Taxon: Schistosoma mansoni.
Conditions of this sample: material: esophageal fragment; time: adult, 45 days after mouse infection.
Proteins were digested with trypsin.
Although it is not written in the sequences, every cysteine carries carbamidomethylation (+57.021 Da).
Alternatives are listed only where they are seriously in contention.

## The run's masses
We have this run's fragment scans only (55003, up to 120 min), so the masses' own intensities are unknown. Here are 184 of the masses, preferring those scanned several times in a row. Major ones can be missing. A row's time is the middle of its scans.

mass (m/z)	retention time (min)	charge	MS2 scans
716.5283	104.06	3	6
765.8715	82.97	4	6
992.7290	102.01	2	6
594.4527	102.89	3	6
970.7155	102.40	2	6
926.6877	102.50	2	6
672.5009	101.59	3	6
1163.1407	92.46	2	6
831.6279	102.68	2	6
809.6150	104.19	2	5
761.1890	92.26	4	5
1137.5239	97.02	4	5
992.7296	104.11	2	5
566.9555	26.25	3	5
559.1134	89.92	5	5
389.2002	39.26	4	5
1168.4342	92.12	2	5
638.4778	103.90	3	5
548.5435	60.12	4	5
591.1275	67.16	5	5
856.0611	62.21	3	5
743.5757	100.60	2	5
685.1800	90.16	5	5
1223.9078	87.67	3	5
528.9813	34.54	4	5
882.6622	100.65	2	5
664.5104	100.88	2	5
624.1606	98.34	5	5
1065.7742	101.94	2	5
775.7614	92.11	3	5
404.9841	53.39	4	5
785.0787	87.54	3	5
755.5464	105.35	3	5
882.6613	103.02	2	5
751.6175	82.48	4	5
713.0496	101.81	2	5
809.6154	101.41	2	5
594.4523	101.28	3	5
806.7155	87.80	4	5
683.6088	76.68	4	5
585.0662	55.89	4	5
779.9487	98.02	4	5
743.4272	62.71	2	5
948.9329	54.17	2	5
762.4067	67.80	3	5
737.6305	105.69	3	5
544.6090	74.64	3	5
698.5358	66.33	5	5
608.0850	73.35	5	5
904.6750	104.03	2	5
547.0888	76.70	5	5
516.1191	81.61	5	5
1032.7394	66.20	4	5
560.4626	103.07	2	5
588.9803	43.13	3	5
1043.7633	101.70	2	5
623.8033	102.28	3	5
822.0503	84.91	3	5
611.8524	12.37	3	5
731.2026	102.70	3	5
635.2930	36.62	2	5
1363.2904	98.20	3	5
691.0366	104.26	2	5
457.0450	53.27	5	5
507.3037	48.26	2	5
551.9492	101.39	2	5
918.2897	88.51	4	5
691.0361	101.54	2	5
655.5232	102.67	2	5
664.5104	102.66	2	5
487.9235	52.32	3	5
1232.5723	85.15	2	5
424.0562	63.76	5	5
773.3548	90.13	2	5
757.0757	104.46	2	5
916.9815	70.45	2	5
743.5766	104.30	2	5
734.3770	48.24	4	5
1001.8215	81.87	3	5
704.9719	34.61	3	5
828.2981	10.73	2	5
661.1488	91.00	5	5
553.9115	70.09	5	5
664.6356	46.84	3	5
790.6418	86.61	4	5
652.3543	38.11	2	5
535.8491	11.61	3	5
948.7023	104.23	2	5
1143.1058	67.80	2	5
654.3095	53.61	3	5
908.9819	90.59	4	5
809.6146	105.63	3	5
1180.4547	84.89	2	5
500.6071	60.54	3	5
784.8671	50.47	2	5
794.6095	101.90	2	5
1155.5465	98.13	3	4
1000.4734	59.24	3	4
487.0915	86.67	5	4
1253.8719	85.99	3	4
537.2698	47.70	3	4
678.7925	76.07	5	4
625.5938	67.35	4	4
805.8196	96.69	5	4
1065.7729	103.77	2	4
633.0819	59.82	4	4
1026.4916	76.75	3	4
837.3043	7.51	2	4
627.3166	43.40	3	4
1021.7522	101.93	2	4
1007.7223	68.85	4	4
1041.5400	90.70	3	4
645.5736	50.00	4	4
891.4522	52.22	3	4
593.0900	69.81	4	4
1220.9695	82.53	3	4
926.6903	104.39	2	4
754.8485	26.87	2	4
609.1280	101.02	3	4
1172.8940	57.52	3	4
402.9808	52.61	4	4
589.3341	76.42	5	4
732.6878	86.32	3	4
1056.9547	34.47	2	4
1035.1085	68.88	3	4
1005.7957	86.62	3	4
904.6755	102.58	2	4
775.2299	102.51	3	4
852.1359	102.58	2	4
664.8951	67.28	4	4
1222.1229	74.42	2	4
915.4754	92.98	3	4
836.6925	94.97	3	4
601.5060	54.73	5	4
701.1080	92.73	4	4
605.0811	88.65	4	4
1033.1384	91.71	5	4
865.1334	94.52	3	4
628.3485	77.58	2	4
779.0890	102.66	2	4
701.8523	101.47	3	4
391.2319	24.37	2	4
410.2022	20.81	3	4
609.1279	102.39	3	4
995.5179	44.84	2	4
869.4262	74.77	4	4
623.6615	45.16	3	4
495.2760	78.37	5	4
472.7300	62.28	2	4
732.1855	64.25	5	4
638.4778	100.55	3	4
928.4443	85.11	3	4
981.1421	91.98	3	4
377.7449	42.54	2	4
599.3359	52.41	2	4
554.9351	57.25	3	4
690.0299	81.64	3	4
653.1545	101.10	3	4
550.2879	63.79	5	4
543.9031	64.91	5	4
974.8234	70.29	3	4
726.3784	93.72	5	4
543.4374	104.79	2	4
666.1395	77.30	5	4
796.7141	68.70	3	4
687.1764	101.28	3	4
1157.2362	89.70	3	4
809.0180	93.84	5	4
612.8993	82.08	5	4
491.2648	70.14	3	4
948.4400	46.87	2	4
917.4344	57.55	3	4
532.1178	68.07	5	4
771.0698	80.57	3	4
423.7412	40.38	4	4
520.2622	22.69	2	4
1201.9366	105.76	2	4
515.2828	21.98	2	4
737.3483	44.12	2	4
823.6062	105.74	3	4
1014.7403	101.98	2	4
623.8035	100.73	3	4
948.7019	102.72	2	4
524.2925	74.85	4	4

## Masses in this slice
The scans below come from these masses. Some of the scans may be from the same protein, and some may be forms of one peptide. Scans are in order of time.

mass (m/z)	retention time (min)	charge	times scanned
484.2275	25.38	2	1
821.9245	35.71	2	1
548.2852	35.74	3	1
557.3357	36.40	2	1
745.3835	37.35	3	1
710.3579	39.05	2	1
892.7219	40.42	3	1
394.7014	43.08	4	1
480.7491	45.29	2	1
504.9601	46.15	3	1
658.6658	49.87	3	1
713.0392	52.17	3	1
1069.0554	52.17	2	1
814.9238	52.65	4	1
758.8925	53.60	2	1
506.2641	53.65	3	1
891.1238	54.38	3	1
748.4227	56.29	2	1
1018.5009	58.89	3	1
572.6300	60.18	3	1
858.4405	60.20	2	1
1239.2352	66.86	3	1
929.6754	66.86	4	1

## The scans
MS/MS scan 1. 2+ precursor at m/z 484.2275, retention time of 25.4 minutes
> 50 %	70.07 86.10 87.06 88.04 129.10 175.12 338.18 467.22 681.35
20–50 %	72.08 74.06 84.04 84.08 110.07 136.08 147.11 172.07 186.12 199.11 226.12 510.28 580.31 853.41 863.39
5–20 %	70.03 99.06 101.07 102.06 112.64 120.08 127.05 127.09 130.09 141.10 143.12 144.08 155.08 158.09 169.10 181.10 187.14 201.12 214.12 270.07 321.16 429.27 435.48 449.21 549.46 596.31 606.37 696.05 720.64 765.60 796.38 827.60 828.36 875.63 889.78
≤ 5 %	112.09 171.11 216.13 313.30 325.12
Interpreted peaks:
175.12  y1
338.18  y2
467.22  y3
580.31  y4
681.35  y5
796.38  y6
853.41  y7
172.07  b2
158.09  y1-NH3
321.16  y2-NH3
449.21  y3-H2O
270.07  b3-NH3
87.06  a1
144.08  a2
74.06  immonium T
84.04  immonium E-H2O
86.10  immonium L/I
88.04  immonium D
102.06  immonium E
112.09  immonium R-NH3
136.08  immonium Y
Best hit: NGDTIEYR
Confidence in the match: confident

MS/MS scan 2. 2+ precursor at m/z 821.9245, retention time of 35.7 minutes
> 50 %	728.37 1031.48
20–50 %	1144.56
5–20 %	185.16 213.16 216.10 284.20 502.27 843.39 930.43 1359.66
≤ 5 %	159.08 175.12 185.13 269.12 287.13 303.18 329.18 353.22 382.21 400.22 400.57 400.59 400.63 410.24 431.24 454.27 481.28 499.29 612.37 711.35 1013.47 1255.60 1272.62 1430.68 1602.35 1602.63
Interpreted peaks:
175.12  y1
303.18  y2
431.24  y3
502.27  y4
728.37  y6
843.39  y7
930.43  y8
1031.48  y9
1144.56  y10
1272.62  y11
1359.66  y12
1430.68  y13
213.16  b2
284.20  b3
499.29  b5
612.37  b6
711.35  y6-NH3
1013.47  y9-H2O
1255.60  y11-NH3
353.22  b4-H2O
481.28  b5-H2O
185.16  a2
159.08  int AS
185.13  int LA
216.10  int SQ
269.12  int ASQ-H2O
287.13  int ASQ
329.18  int SQI
400.22  int LASQ
Best hit: VLASQITSDPEAQQR
Confidence in the match: confident

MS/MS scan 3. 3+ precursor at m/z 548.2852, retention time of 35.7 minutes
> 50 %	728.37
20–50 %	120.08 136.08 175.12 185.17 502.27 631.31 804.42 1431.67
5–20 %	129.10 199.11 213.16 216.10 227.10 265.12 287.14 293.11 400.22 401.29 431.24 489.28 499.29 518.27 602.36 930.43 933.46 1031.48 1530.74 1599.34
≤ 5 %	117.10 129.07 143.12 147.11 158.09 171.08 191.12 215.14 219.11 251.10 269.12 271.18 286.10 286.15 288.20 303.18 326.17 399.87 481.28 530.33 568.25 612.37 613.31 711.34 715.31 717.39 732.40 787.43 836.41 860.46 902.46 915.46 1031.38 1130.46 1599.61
Same neutral mass as scan 2, at another charge and at about the same time. Recurring here: scan 2's b6, y1, y2, y3, y4, y6, y8 and y9.
Interpreted peaks:
175.12  y1
303.18  y2
431.24  y3
502.27  y4
631.31  y5
728.37  y6
930.43  y8
1031.48  y9
213.16  b2
499.29  b5
612.37  b6
158.09  y1-NH3
286.15  y2-NH3
613.31  y5-H2O
711.34  y6-NH3
481.28  b5-H2O
185.17  a2
199.11  int PE-CO
215.14  int IT
216.10  int SQ
227.10  int PE
269.12  int ASQ-H2O
287.14  int ASQ
400.22  int LASQ
Best hit: VLASQITSDPEAQQR
Confidence in the match: confident

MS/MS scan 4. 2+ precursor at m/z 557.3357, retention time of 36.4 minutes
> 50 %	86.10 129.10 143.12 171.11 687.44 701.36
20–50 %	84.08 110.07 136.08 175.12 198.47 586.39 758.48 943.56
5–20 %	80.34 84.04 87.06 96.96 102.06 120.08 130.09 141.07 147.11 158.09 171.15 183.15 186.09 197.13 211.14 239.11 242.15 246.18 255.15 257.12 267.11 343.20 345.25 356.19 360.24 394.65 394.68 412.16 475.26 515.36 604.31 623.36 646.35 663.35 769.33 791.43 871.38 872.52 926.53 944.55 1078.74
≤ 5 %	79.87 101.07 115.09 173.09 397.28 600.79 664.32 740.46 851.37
Interpreted peaks:
147.11  y1
246.18  y2
345.25  y3
515.36  y5
586.39  y6
687.44  y7
758.48  y8
872.52  y9
943.56  y10
171.11  b2
242.15  b3
356.19  b4
129.10  y1-H2O
130.09  y1-NH3
740.46  y8-H2O
926.53  y10-NH3
143.12  a2
158.09  int AN-CO
173.09  int AT
186.09  int AN
257.12  int ANA
343.20  int TAGL
84.08  immonium K-NH3
86.10  immonium L/I
87.06  immonium N
Best hit: AVANATAGLVVK
Confidence in the match: confident

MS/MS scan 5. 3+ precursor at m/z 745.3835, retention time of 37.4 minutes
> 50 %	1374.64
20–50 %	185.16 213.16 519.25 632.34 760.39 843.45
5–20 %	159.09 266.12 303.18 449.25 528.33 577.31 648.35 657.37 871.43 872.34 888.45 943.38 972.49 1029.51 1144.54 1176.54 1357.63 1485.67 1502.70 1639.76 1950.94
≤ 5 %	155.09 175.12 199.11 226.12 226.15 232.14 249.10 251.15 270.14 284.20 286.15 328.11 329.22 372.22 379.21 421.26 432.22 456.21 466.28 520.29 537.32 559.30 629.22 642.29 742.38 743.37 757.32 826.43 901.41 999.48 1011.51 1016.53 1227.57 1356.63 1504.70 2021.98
Interpreted peaks:
175.12  y1
232.14  y2
303.18  y3
432.22  y4
519.25  y5
632.34  y6
760.39  y7
888.45  y8
1176.54  y10
1374.64  y12
1502.70  y13
1639.76  y14
1950.94  y17
2021.98  y18
213.16  b2
284.20  b3
286.15  y3-NH3
742.38  y7-H2O
743.37  y7-NH3
871.43  y8-NH3
999.48  y9-NH3
1356.63  y12-H2O
1357.63  y12-NH3
1485.67  y13-NH3
185.16  a2
199.11  int PT
226.12  int QP
251.15  int IH
266.12  int HQ
270.14  int APT
379.21  int IHQ
449.25  int PTIH
577.31  int PTIHQ
Best hit: VLAPTIHQPTCQQQLSEAGR
Confidence in the match: confident
Further peaks fit a co-eluting peptide: KPDDWDDAM(+15.99)DGEWERPQK (3+), giving b2 226.15, y3 372.22, b4 456.21, y4 528.33, b5 642.29, y5 657.37, y6 843.45, b7 872.34, b8 943.38, y7 972.49, y8 1029.51, y9 1144.54

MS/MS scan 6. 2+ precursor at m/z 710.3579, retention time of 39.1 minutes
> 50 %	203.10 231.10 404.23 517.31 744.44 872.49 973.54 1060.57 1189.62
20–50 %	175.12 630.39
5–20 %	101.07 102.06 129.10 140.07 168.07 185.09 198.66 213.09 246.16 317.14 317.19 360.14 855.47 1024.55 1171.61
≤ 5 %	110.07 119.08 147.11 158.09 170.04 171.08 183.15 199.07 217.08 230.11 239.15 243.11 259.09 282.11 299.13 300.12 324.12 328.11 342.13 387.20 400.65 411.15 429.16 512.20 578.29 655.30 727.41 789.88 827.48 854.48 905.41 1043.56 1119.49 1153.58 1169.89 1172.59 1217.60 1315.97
Interpreted peaks:
175.12  y1
246.16  y2
317.19  y3
404.23  y4
517.31  y5
630.39  y6
744.44  y7
872.49  y8
973.54  y9
1060.57  y10
1189.62  y11
231.10  b2
360.14  b3
158.09  y1-NH3
387.20  y4-NH3
727.41  y7-NH3
854.48  y8-H2O
855.47  y8-NH3
1043.56  y10-NH3
1171.61  y11-H2O
1172.59  y11-NH3
213.09  b2-H2O
342.13  b3-H2O
429.16  b4-H2O
203.10  a2
199.07  int ES-H2O
217.08  int ES
230.11  int TQ
243.11  int QN
259.09  int EE
299.13  int STQ-H2O
317.14  int STQ
101.07  immonium Q
102.06  immonium E
Best hit: TEESTQNLLSAAR
Confidence in the match: confident

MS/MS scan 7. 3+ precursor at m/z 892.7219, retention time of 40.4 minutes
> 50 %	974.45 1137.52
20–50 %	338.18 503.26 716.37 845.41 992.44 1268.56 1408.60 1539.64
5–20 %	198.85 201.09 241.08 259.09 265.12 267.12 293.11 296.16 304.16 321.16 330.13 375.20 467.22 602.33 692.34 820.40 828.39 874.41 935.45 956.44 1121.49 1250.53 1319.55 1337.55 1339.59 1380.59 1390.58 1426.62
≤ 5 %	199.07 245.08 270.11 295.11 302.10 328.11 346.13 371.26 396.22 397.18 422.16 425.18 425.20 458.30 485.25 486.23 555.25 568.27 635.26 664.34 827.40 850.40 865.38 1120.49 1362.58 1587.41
Interpreted peaks:
304.16  y2
375.20  y3
503.26  y4
602.33  y5
716.37  y6
845.41  y7
974.45  y8
1137.52  y9
1268.56  y10
1339.59  y11
1426.62  y12
425.18  b4
692.34  b7
820.40  b8
992.44  b10
1121.49  b11
1250.53  b12
1337.55  b13
1408.60  b14
1539.64  b15
485.25  y4-H2O
486.23  y4-NH3
827.40  y7-H2O
828.39  y7-NH3
956.44  y8-H2O
1120.49  y9-NH3
270.11  b3-H2O
1319.55  b13-H2O
1390.58  b14-H2O
397.18  a4
664.34  a7
201.09  int AE
241.08  int EE-H2O
245.08  int DE
259.09  int EE
265.12  int YE-CO
267.12  int MY-CO
293.11  int YE
295.11  int MY
302.10  int GDE
328.11  int EES-H2O
346.13  int EES
396.22  int PGLQ
422.16  int YEE
568.27  int PGLQGD
Best hit: ATDHPGLQGDEESAMYEENVQAER
Confidence in the match: confident

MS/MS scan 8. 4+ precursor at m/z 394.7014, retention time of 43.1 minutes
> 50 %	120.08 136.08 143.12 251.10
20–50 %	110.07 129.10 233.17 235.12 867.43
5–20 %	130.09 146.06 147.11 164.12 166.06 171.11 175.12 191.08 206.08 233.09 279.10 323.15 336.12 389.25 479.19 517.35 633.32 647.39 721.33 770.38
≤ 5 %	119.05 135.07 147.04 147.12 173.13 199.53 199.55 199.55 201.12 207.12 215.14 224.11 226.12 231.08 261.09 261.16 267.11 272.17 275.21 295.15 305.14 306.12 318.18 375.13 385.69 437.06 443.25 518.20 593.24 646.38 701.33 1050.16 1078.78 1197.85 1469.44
Interpreted peaks:
147.11  y1
275.21  y2
389.25  y3
633.32  y5
770.38  y6
385.69  y6^2
867.43  y7
279.10  b2
336.12  b3
129.10  y1-H2O
130.09  y1-NH3
261.09  b2-H2O
251.10  a2
143.12  int GL-CO
171.11  int GL
207.12  int PH-CO
233.17  int LF-CO
235.12  int PH
261.16  int LF
267.11  int HE
318.18  int GLF
479.19  int PHED
593.24  int PHEDN
721.33  int PHEDNK
110.07  immonium H
120.08  immonium F
136.08  immonium Y
Best hit: DYGLFLPHEDNKK
Confidence in the match: confident

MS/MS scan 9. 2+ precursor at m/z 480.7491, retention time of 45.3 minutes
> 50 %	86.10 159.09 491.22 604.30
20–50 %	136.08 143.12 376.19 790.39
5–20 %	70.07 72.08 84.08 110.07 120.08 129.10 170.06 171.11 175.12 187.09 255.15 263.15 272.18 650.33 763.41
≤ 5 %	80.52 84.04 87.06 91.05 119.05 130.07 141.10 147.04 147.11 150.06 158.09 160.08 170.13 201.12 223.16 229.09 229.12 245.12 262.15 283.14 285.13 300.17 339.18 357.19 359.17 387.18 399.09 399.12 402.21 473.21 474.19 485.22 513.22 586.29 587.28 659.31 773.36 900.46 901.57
Interpreted peaks:
175.12  y1
262.15  y2
376.19  y3
491.22  y4
604.30  y5
790.39  y6
171.11  b2
357.19  b3
158.09  y1-NH3
245.12  y2-NH3
359.17  y3-NH3
473.21  y4-H2O
474.19  y4-NH3
586.29  y5-H2O
587.28  y5-NH3
773.36  y6-NH3
387.18  y6-NH3^2
339.18  b3-H2O
143.12  a2
201.12  int LD-CO
229.12  int LD
272.18  int LW-CO
300.17  int LW
86.10  immonium L/I
87.06  immonium N
159.09  immonium W
Best hit: GLWLDNSR
Confidence in the match: confident

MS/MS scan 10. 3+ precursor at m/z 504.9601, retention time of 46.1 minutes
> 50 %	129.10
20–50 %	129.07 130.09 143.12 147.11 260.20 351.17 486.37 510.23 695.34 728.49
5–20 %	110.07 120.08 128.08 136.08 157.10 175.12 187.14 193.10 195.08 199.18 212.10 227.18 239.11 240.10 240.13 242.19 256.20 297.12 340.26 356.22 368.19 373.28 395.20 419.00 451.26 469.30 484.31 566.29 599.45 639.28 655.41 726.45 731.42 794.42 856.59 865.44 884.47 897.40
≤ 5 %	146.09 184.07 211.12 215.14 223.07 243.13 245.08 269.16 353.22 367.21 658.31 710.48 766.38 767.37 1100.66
Interpreted peaks:
147.11  y1
260.20  y2
373.28  y3
187.14  y3^2
486.37  y4
599.45  y5
728.49  y6
856.59  y7
1100.66  y9
129.10  y1-H2O
130.09  y1-NH3
242.19  y2-H2O
710.48  y6-H2O
484.31  y8-H2O^2
239.11  b2-H2O
240.10  b2-NH3
297.12  b3-NH3
395.20  b4-H2O
510.23  b5-H2O
639.28  b6-H2O
767.37  b7-H2O
897.40  b8-NH3
340.26  int ILL
356.22  int EIL
469.30  int EILL
Best hit: QQGVDEKEILLLK
Confidence in the match: confident

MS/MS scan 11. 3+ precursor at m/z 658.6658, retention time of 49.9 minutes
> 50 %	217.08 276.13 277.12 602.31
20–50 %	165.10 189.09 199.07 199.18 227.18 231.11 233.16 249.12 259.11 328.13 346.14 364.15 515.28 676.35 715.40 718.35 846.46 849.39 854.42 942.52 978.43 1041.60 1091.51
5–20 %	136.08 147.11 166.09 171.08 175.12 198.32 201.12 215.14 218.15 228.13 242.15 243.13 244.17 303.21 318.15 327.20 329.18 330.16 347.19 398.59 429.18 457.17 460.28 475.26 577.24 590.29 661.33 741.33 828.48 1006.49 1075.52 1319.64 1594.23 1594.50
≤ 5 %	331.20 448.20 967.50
Interpreted peaks:
147.11  y1
218.15  y2
347.19  y3
460.28  y4
676.35  y6
846.46  y8
1006.49  y9
1319.64  y12
854.42  b7
967.50  b8
201.12  y2-NH3
329.18  y3-H2O
330.16  y3-NH3
233.16  a2
Best hit: IFQQHAELCGLSEIEAK isolated at M+1
Confidence in the match: probable

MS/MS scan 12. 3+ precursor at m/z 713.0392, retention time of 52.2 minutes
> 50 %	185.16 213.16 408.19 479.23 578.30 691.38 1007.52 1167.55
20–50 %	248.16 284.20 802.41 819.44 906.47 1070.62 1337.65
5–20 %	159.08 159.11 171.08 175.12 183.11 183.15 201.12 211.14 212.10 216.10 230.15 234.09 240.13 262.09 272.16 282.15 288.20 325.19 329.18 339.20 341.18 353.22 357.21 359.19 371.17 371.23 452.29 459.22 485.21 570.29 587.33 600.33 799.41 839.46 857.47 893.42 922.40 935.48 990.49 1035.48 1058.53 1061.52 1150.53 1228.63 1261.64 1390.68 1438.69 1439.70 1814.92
Interpreted peaks:
248.16  y2
408.19  y3
479.23  y4
578.30  y5
691.38  y6
819.44  y7
906.47  y8
1007.52  y9
1167.55  y10
1337.65  y12
1438.69  y13
213.16  b2
284.20  b3
371.23  b4
857.47  b9
230.15  y2-H2O
802.41  y7-NH3
990.49  y9-NH3
1150.53  y10-NH3
353.22  b4-H2O
452.29  b5-H2O
839.46  b9-H2O
185.16  a2
159.08  int AS
183.11  int VT-H2O
201.12  int VT
216.10  int SQ
234.09  int CT-CO
262.09  int CT
272.16  int IAS
329.18  int VTQ
359.19  int ASVT
1439.70  y13 M+1
Best hit: VIASVTQTGLCTSQLVACTK
Confidence in the match: confident

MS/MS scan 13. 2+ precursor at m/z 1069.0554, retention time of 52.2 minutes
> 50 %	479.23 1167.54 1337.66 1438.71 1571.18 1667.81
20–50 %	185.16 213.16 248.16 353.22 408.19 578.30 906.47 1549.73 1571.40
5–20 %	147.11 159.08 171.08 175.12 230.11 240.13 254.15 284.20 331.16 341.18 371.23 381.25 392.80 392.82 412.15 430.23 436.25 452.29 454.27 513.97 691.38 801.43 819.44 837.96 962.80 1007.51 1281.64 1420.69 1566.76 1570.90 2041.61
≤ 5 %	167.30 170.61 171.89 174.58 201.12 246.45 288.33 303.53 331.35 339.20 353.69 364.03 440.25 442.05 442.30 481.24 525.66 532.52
Same neutral mass as scan 12, at another charge and at about the same time. The peaks in common include that scan's y5, y6, y7, y8, y9, y10, y12 and y13.
Interpreted peaks:
147.11  y1
248.16  y2
408.19  y3
479.23  y4
578.30  y5
691.38  y6
819.44  y7
906.47  y8
1007.51  y9
1167.54  y10
1337.66  y12
1438.71  y13
1566.76  y14
1667.81  y15
213.16  b2
284.20  b3
371.23  b4
801.43  y7-H2O
1420.69  y13-H2O
1549.73  y14-NH3
353.22  b4-H2O
452.29  b5-H2O
185.16  a2
159.08  int AS
201.12  int VT
230.11  int TQ
331.16  int TQT
430.23  int VTQT
Best hit: VIASVTQTGLCTSQLVACTK
Confidence in the match: confident

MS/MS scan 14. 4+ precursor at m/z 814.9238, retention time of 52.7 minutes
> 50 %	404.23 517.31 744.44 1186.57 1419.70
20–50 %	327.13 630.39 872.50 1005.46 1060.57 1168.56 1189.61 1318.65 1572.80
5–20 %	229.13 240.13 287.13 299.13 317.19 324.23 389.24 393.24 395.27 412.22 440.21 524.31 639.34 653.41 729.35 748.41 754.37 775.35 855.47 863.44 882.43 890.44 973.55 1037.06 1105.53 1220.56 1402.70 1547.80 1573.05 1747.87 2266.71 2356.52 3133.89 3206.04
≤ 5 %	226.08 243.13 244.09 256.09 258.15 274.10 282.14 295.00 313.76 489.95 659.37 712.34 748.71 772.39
Compared with scan 6, this peptide measures about 1836.96 Da heavier. The peaks in common include scan 6's y4, y5, y6, y7, y8, y9, y10 and y11.
Interpreted peaks:
317.19  y3
404.23  y4
517.31  y5
630.39  y6
744.44  y7
872.50  y8
973.55  y9
1060.57  y10
1189.61  y11
1318.65  y12
1419.70  y13
1547.80  y14
1747.87  y16
274.10  b3
772.39  b8
1186.57  b12
229.13  y2-NH3
855.47  y8-NH3
1402.70  y13-NH3
256.09  b3-H2O
327.13  b4-H2O
440.21  b5-H2O
639.34  b7-H2O
754.37  b8-H2O
882.43  b9-H2O
1168.56  b12-H2O
240.13  int EK-H2O
244.09  int DQ
258.15  int EK
287.13  int QTG
324.23  int PII
395.27  int PIIA
524.31  int PIIAE
Best hit: ESGALKADQTGQPIIAEKTEESTQNLLSAAR
Confidence in the match: confident
Further peaks fit a co-eluting peptide: NADMSDDM(+15.99)QQDAVDCAAQALEK (3+), giving y3 389.24, y6 659.37, y8 890.44, y9 1005.46

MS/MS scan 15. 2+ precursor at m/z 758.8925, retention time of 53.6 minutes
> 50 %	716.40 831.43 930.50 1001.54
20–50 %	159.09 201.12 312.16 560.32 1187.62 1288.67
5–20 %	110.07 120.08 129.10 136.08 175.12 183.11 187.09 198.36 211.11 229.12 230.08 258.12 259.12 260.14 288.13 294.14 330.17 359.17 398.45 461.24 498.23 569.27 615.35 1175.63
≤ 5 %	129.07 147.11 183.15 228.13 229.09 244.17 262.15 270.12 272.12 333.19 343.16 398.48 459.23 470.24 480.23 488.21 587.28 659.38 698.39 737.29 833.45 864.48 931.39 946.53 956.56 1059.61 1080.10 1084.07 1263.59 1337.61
Interpreted peaks:
175.12  y1
262.15  y2
333.19  y3
461.24  y4
560.32  y5
659.38  y6
716.40  y7
831.43  y8
930.50  y9
1001.54  y10
1187.62  y11
1288.67  y12
229.12  b2
330.17  b3
587.28  b5
698.39  y7-H2O
211.11  b2-H2O
312.16  b3-H2O
498.23  b4-H2O
569.27  b5-H2O
201.12  a2
228.13  int VQ
258.12  int WA
260.14  int TW-CO
270.12  int TW-H2O
272.12  int VDG
288.13  int TW
343.16  int AVDG
359.17  int TWA
159.09  immonium W
Best hit: EVTWAVDGVVQASR
Confidence in the match: confident

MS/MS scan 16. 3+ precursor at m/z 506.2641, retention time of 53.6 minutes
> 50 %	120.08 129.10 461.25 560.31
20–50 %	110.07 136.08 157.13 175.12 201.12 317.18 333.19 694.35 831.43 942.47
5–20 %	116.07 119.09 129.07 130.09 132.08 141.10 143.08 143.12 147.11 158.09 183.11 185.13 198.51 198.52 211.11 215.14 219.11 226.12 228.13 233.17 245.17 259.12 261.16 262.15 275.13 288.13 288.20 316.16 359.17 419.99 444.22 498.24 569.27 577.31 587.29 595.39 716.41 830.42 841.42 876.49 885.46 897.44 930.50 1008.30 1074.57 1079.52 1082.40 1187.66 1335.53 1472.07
The same neutral mass as scan 15, at another charge and at about the same time. Shared peaks include scan 15's y1, y2, y3, y4, y5, y7, y8 and y9.
Interpreted peaks:
175.12  y1
262.15  y2
333.19  y3
461.25  y4
560.31  y5
716.41  y7
831.43  y8
930.50  y9
587.29  b5
158.09  y1-NH3
316.16  y3-NH3
444.22  y4-NH3
211.11  b2-H2O
498.24  b4-H2O
569.27  b5-H2O
201.12  a2
359.17  int TWA
Best hit: EVTWAVDGVVQASR
Confidence in the match: confident

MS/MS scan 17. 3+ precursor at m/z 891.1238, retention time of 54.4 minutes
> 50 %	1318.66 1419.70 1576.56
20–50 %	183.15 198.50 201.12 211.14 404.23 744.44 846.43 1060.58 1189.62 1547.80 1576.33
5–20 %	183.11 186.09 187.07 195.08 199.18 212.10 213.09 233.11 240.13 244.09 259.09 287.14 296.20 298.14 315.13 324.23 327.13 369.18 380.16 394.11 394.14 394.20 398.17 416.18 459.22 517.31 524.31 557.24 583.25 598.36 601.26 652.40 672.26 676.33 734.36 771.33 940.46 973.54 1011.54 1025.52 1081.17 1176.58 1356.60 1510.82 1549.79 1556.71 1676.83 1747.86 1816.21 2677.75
Against scan 14, this peptide measures about 585.32 Da lighter. Recurring here: that scan's y7, y9, y10, y11, y12, y13, y14 and y16. Shifted by that mass: that scan's b8 to 187.07 (b2 here), b12 to 601.26 (b6 here).
Interpreted peaks:
404.23  y4
517.31  y5
744.44  y7
973.54  y9
1060.58  y10
1189.62  y11
1318.66  y12
1419.70  y13
1547.80  y14
1676.83  y15
1747.86  y16
187.07  b2
315.13  b3
416.18  b4
601.26  b6
398.17  b4-H2O
583.25  b6-H2O
287.14  a3
183.11  int LS-H2O
183.15  int PI-CO
186.09  int GQ
201.12  int LS
211.14  int PI
244.09  int DQ
259.09  int EE
324.23  int PII
524.31  int PIIAE
652.40  int PIIAEK
Best hit: ADQTGQPIIAEKTEESTQNLLSAAR
Confidence in the match: confident
Further peaks fit a co-eluting peptide: LISLSEQQLVDCSYK (2+), giving y4 557.24, y5 672.26, y6 771.33, y11 1356.60

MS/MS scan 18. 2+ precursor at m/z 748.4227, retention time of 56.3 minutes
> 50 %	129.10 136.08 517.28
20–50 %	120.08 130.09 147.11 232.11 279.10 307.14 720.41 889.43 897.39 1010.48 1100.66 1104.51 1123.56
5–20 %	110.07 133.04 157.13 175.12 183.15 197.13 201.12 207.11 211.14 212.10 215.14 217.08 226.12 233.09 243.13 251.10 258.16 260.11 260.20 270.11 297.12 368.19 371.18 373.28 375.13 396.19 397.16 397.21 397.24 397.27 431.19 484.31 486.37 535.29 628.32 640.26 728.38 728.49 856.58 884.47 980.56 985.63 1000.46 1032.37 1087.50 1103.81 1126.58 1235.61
Compared with scan 10, the neutral mass is about 17.03 Da lighter. Recurring here: scan 10's y1, y2, y3, y4, y6, y7 and y9.
Interpreted peaks:
147.11  y1
260.20  y2
373.28  y3
486.37  y4
728.49  y6
856.58  y7
985.63  y8
1100.66  y9
297.12  b3
396.19  b4
640.26  b6
897.39  b8
1010.48  b9
1123.56  b10
129.10  y1-H2O
130.09  y1-NH3
484.31  y8-H2O^2
212.10  a2
368.19  a4
Best hit: (-17.03)-QQGVDEKEILLLK
Confidence in the match: confident

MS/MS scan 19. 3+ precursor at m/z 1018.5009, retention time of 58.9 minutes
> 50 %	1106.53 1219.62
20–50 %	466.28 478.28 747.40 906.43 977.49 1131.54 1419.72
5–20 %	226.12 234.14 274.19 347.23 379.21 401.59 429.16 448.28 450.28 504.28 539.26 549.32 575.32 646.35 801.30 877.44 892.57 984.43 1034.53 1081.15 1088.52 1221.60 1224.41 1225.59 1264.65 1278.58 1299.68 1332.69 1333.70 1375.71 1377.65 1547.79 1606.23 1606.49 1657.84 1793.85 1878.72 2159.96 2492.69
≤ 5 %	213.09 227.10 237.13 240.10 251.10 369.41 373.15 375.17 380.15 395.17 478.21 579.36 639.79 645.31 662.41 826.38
Interpreted peaks:
274.19  y2
504.28  y4
575.32  y5
646.35  y6
747.40  y7
977.49  y9
1106.53  y10
1219.62  y11
1332.69  y12
1419.72  y13
1547.79  y14
379.21  b4
478.28  b5
906.43  b9
1131.54  b11
1278.58  b12
639.79  b12^2
1377.65  b13
1088.52  y10-H2O
1657.84  y15-H2O
450.28  a5
213.09  int DP
226.12  int PQ
237.13  int VH
373.15  int PQM(+15.99)
375.17  int QM(+15.99)V
429.16  int PSED
Best hit: AAVHVPSEDPQM(+15.99)VQQSIIETETAATEVR isolated at M+1
Confidence in the match: probable
Other possibilities: AAVHVPSEDP(+15.99)QMVQQSIIETETAATEVR isolated at M+1 (unlikely)
Positional isomers that this scan does not fully resolve.

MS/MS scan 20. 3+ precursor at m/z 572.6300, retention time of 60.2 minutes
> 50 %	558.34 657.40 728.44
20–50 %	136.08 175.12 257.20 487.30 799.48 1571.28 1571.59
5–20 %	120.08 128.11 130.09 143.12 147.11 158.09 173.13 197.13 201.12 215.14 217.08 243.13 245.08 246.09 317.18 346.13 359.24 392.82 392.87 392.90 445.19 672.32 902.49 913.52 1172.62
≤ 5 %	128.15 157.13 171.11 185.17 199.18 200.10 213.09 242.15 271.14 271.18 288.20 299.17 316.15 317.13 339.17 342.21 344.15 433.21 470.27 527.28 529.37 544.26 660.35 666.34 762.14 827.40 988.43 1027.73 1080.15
Interpreted peaks:
175.12  y1
288.20  y2
359.24  y3
487.30  y4
558.34  y5
657.40  y6
728.44  y7
799.48  y8
913.52  y9
1172.62  y12
201.12  b2
316.15  b3
445.19  b4
544.26  b5
672.32  b7
988.43  b10
158.09  y1-NH3
271.18  y2-NH3
342.21  y3-NH3
470.27  y4-NH3
173.13  a2
143.12  int AV-CO
171.11  int AV
200.10  int AQ
217.08  int TD
242.15  int AAV
245.08  int DE
246.09  int MN
271.14  int AQA
299.17  int VAQ
317.13  int AMN
344.15  int DEV
346.13  int TDE
Best hit: VTDEVGAMNAAVAQALR
Confidence in the match: confident

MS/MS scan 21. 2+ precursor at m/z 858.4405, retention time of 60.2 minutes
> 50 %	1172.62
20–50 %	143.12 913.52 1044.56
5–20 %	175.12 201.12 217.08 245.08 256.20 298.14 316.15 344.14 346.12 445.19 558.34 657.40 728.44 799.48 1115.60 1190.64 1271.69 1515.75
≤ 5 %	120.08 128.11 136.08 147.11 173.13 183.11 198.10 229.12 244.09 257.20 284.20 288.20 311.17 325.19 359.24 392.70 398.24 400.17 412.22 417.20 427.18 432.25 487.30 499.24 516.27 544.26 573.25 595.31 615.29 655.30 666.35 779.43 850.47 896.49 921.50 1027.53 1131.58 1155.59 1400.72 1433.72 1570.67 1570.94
The same neutral mass as scan 20, at another charge and at about the same time. Shared peaks include that scan's y3, y4, y5, y6, y7, y8, y9 and y12.
Interpreted peaks:
175.12  y1
288.20  y2
359.24  y3
487.30  y4
558.34  y5
657.40  y6
728.44  y7
799.48  y8
913.52  y9
1044.56  y10
1115.60  y11
1172.62  y12
1271.69  y13
1400.72  y14
1515.75  y15
201.12  b2
316.15  b3
445.19  b4
544.26  b5
896.49  y9-NH3
1027.53  y10-NH3
1155.59  y12-NH3
183.11  b2-H2O
298.14  b3-H2O
427.18  b4-H2O
173.13  a2
417.20  a4
516.27  a5
217.08  int TD
229.12  int EV
245.08  int DE
344.14  int DEV
346.12  int TDE
Best hit: VTDEVGAMNAAVAQALR
Confidence in the match: confident

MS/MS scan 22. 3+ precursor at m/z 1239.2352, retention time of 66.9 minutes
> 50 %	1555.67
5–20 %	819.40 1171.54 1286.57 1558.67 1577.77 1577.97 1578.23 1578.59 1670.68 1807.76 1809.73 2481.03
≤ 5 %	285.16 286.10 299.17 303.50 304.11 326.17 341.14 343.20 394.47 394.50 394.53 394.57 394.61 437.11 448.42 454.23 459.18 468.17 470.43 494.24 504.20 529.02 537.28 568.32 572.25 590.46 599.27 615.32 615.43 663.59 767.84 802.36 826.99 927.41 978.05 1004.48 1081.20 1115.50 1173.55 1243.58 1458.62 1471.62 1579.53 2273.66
Interpreted peaks:
537.28  y4
1171.54  y9
1286.57  y10
1458.62  y12
1555.67  y13
1807.76  y15
504.20  b5
802.36  b8
599.27  b6-H2O
285.16  int NAV
286.10  int STD-H2O
299.17  int INA
304.11  int STD
326.17  int PLD
454.23  int QPLD
494.24  int DQIH
Best hit: AESTDINAVQQGQPLDQIHDPGDDLMMMQQSFR
Confidence in the match: probable

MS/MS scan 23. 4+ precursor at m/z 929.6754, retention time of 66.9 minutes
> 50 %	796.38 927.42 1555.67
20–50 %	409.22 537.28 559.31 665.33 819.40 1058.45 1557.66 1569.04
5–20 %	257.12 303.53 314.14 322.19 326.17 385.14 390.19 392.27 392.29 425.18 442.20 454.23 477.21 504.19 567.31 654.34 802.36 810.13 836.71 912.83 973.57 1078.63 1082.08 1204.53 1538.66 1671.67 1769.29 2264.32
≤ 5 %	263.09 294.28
The same neutral mass as scan 22, at another charge and at about the same time. The peaks in common include that scan's b5, b8, y4 and y13.
Interpreted peaks:
322.19  y2
409.22  y3
537.28  y4
665.33  y5
796.38  y6
927.42  y7
1058.45  y8
1555.67  y13
504.19  b5
802.36  b8
257.12  int QQ
263.09  int MM
314.14  int QQG
326.17  int PLD
385.14  int DPGD
442.20  int QQGQ
454.23  int QPLD
567.31  int PLDQI
Best hit: AESTDINAVQQGQPLDQIHDPGDDLMMMQQSFR
Confidence in the match: probable

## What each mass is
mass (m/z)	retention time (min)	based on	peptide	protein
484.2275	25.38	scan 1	NGDTIEYR	Putative talin (G4V654)
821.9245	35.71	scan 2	VLASQITSDPEAQQR	Putative talin (G4V654)
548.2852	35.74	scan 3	VLASQITSDPEAQQR	Putative talin (G4V654)
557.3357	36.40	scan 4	AVANATAGLVVK	Putative talin (G4V654)
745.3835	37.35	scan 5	VLAPTIHQPTCQQQLSEAGR	Putative talin (G4V654)
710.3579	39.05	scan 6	TEESTQNLLSAAR	Putative talin (G4V654)
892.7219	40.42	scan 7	ATDHPGLQGDEESAMYEENVQAER	Putative talin (G4V654)
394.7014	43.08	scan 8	DYGLFLPHEDNKK	Putative talin (G4V654)
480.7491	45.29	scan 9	GLWLDNSR	Putative talin (G4V654)
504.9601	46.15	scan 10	QQGVDEKEILLLK	Putative talin (G4V654)
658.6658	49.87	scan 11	IFQQHAELCGLSEIEAK isolated at M+1	Putative talin (G4V654)
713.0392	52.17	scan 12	VIASVTQTGLCTSQLVACTK	Putative talin (G4V654)
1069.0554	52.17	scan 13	VIASVTQTGLCTSQLVACTK	Putative talin (G4V654)
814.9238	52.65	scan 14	ESGALKADQTGQPIIAEKTEESTQNLLSAAR	Putative talin (G4V654)
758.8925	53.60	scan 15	EVTWAVDGVVQASR	Putative talin (G4V654)
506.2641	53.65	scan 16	EVTWAVDGVVQASR	Putative talin (G4V654)
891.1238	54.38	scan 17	ADQTGQPIIAEKTEESTQNLLSAAR	Putative talin (G4V654)
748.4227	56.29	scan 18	(-17.03)-QQGVDEKEILLLK	Putative talin (G4V654)
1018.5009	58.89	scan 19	AAVHVPSEDPQM(+15.99)VQQSIIETETAATEVR isolated at M+1 (site uncertain)	Putative talin (G4V654)
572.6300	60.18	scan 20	VTDEVGAMNAAVAQALR	Putative talin (G4V654)
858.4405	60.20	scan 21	VTDEVGAMNAAVAQALR	Putative talin (G4V654)
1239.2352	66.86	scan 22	AESTDINAVQQGQPLDQIHDPGDDLMMMQQSFR	Putative talin (G4V654)
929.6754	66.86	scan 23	AESTDINAVQQGQPLDQIHDPGDDLMMMQQSFR	Putative talin (G4V654)

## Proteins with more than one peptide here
- Scans 1, 2, 3, 4, 5, 6, 7, 8, 9, 10, 11, 12, 13, 14, 15, 16, 17, 18, 19, 20, 21, 22 and 23: 17 peptides of Putative talin (G4V654). These scans cover residues 62-82, 91-98, 204-216, 302-318, 429-452, 608-624, 629-661, 683-713, 820-831 and 834-930 of its 2917 residues.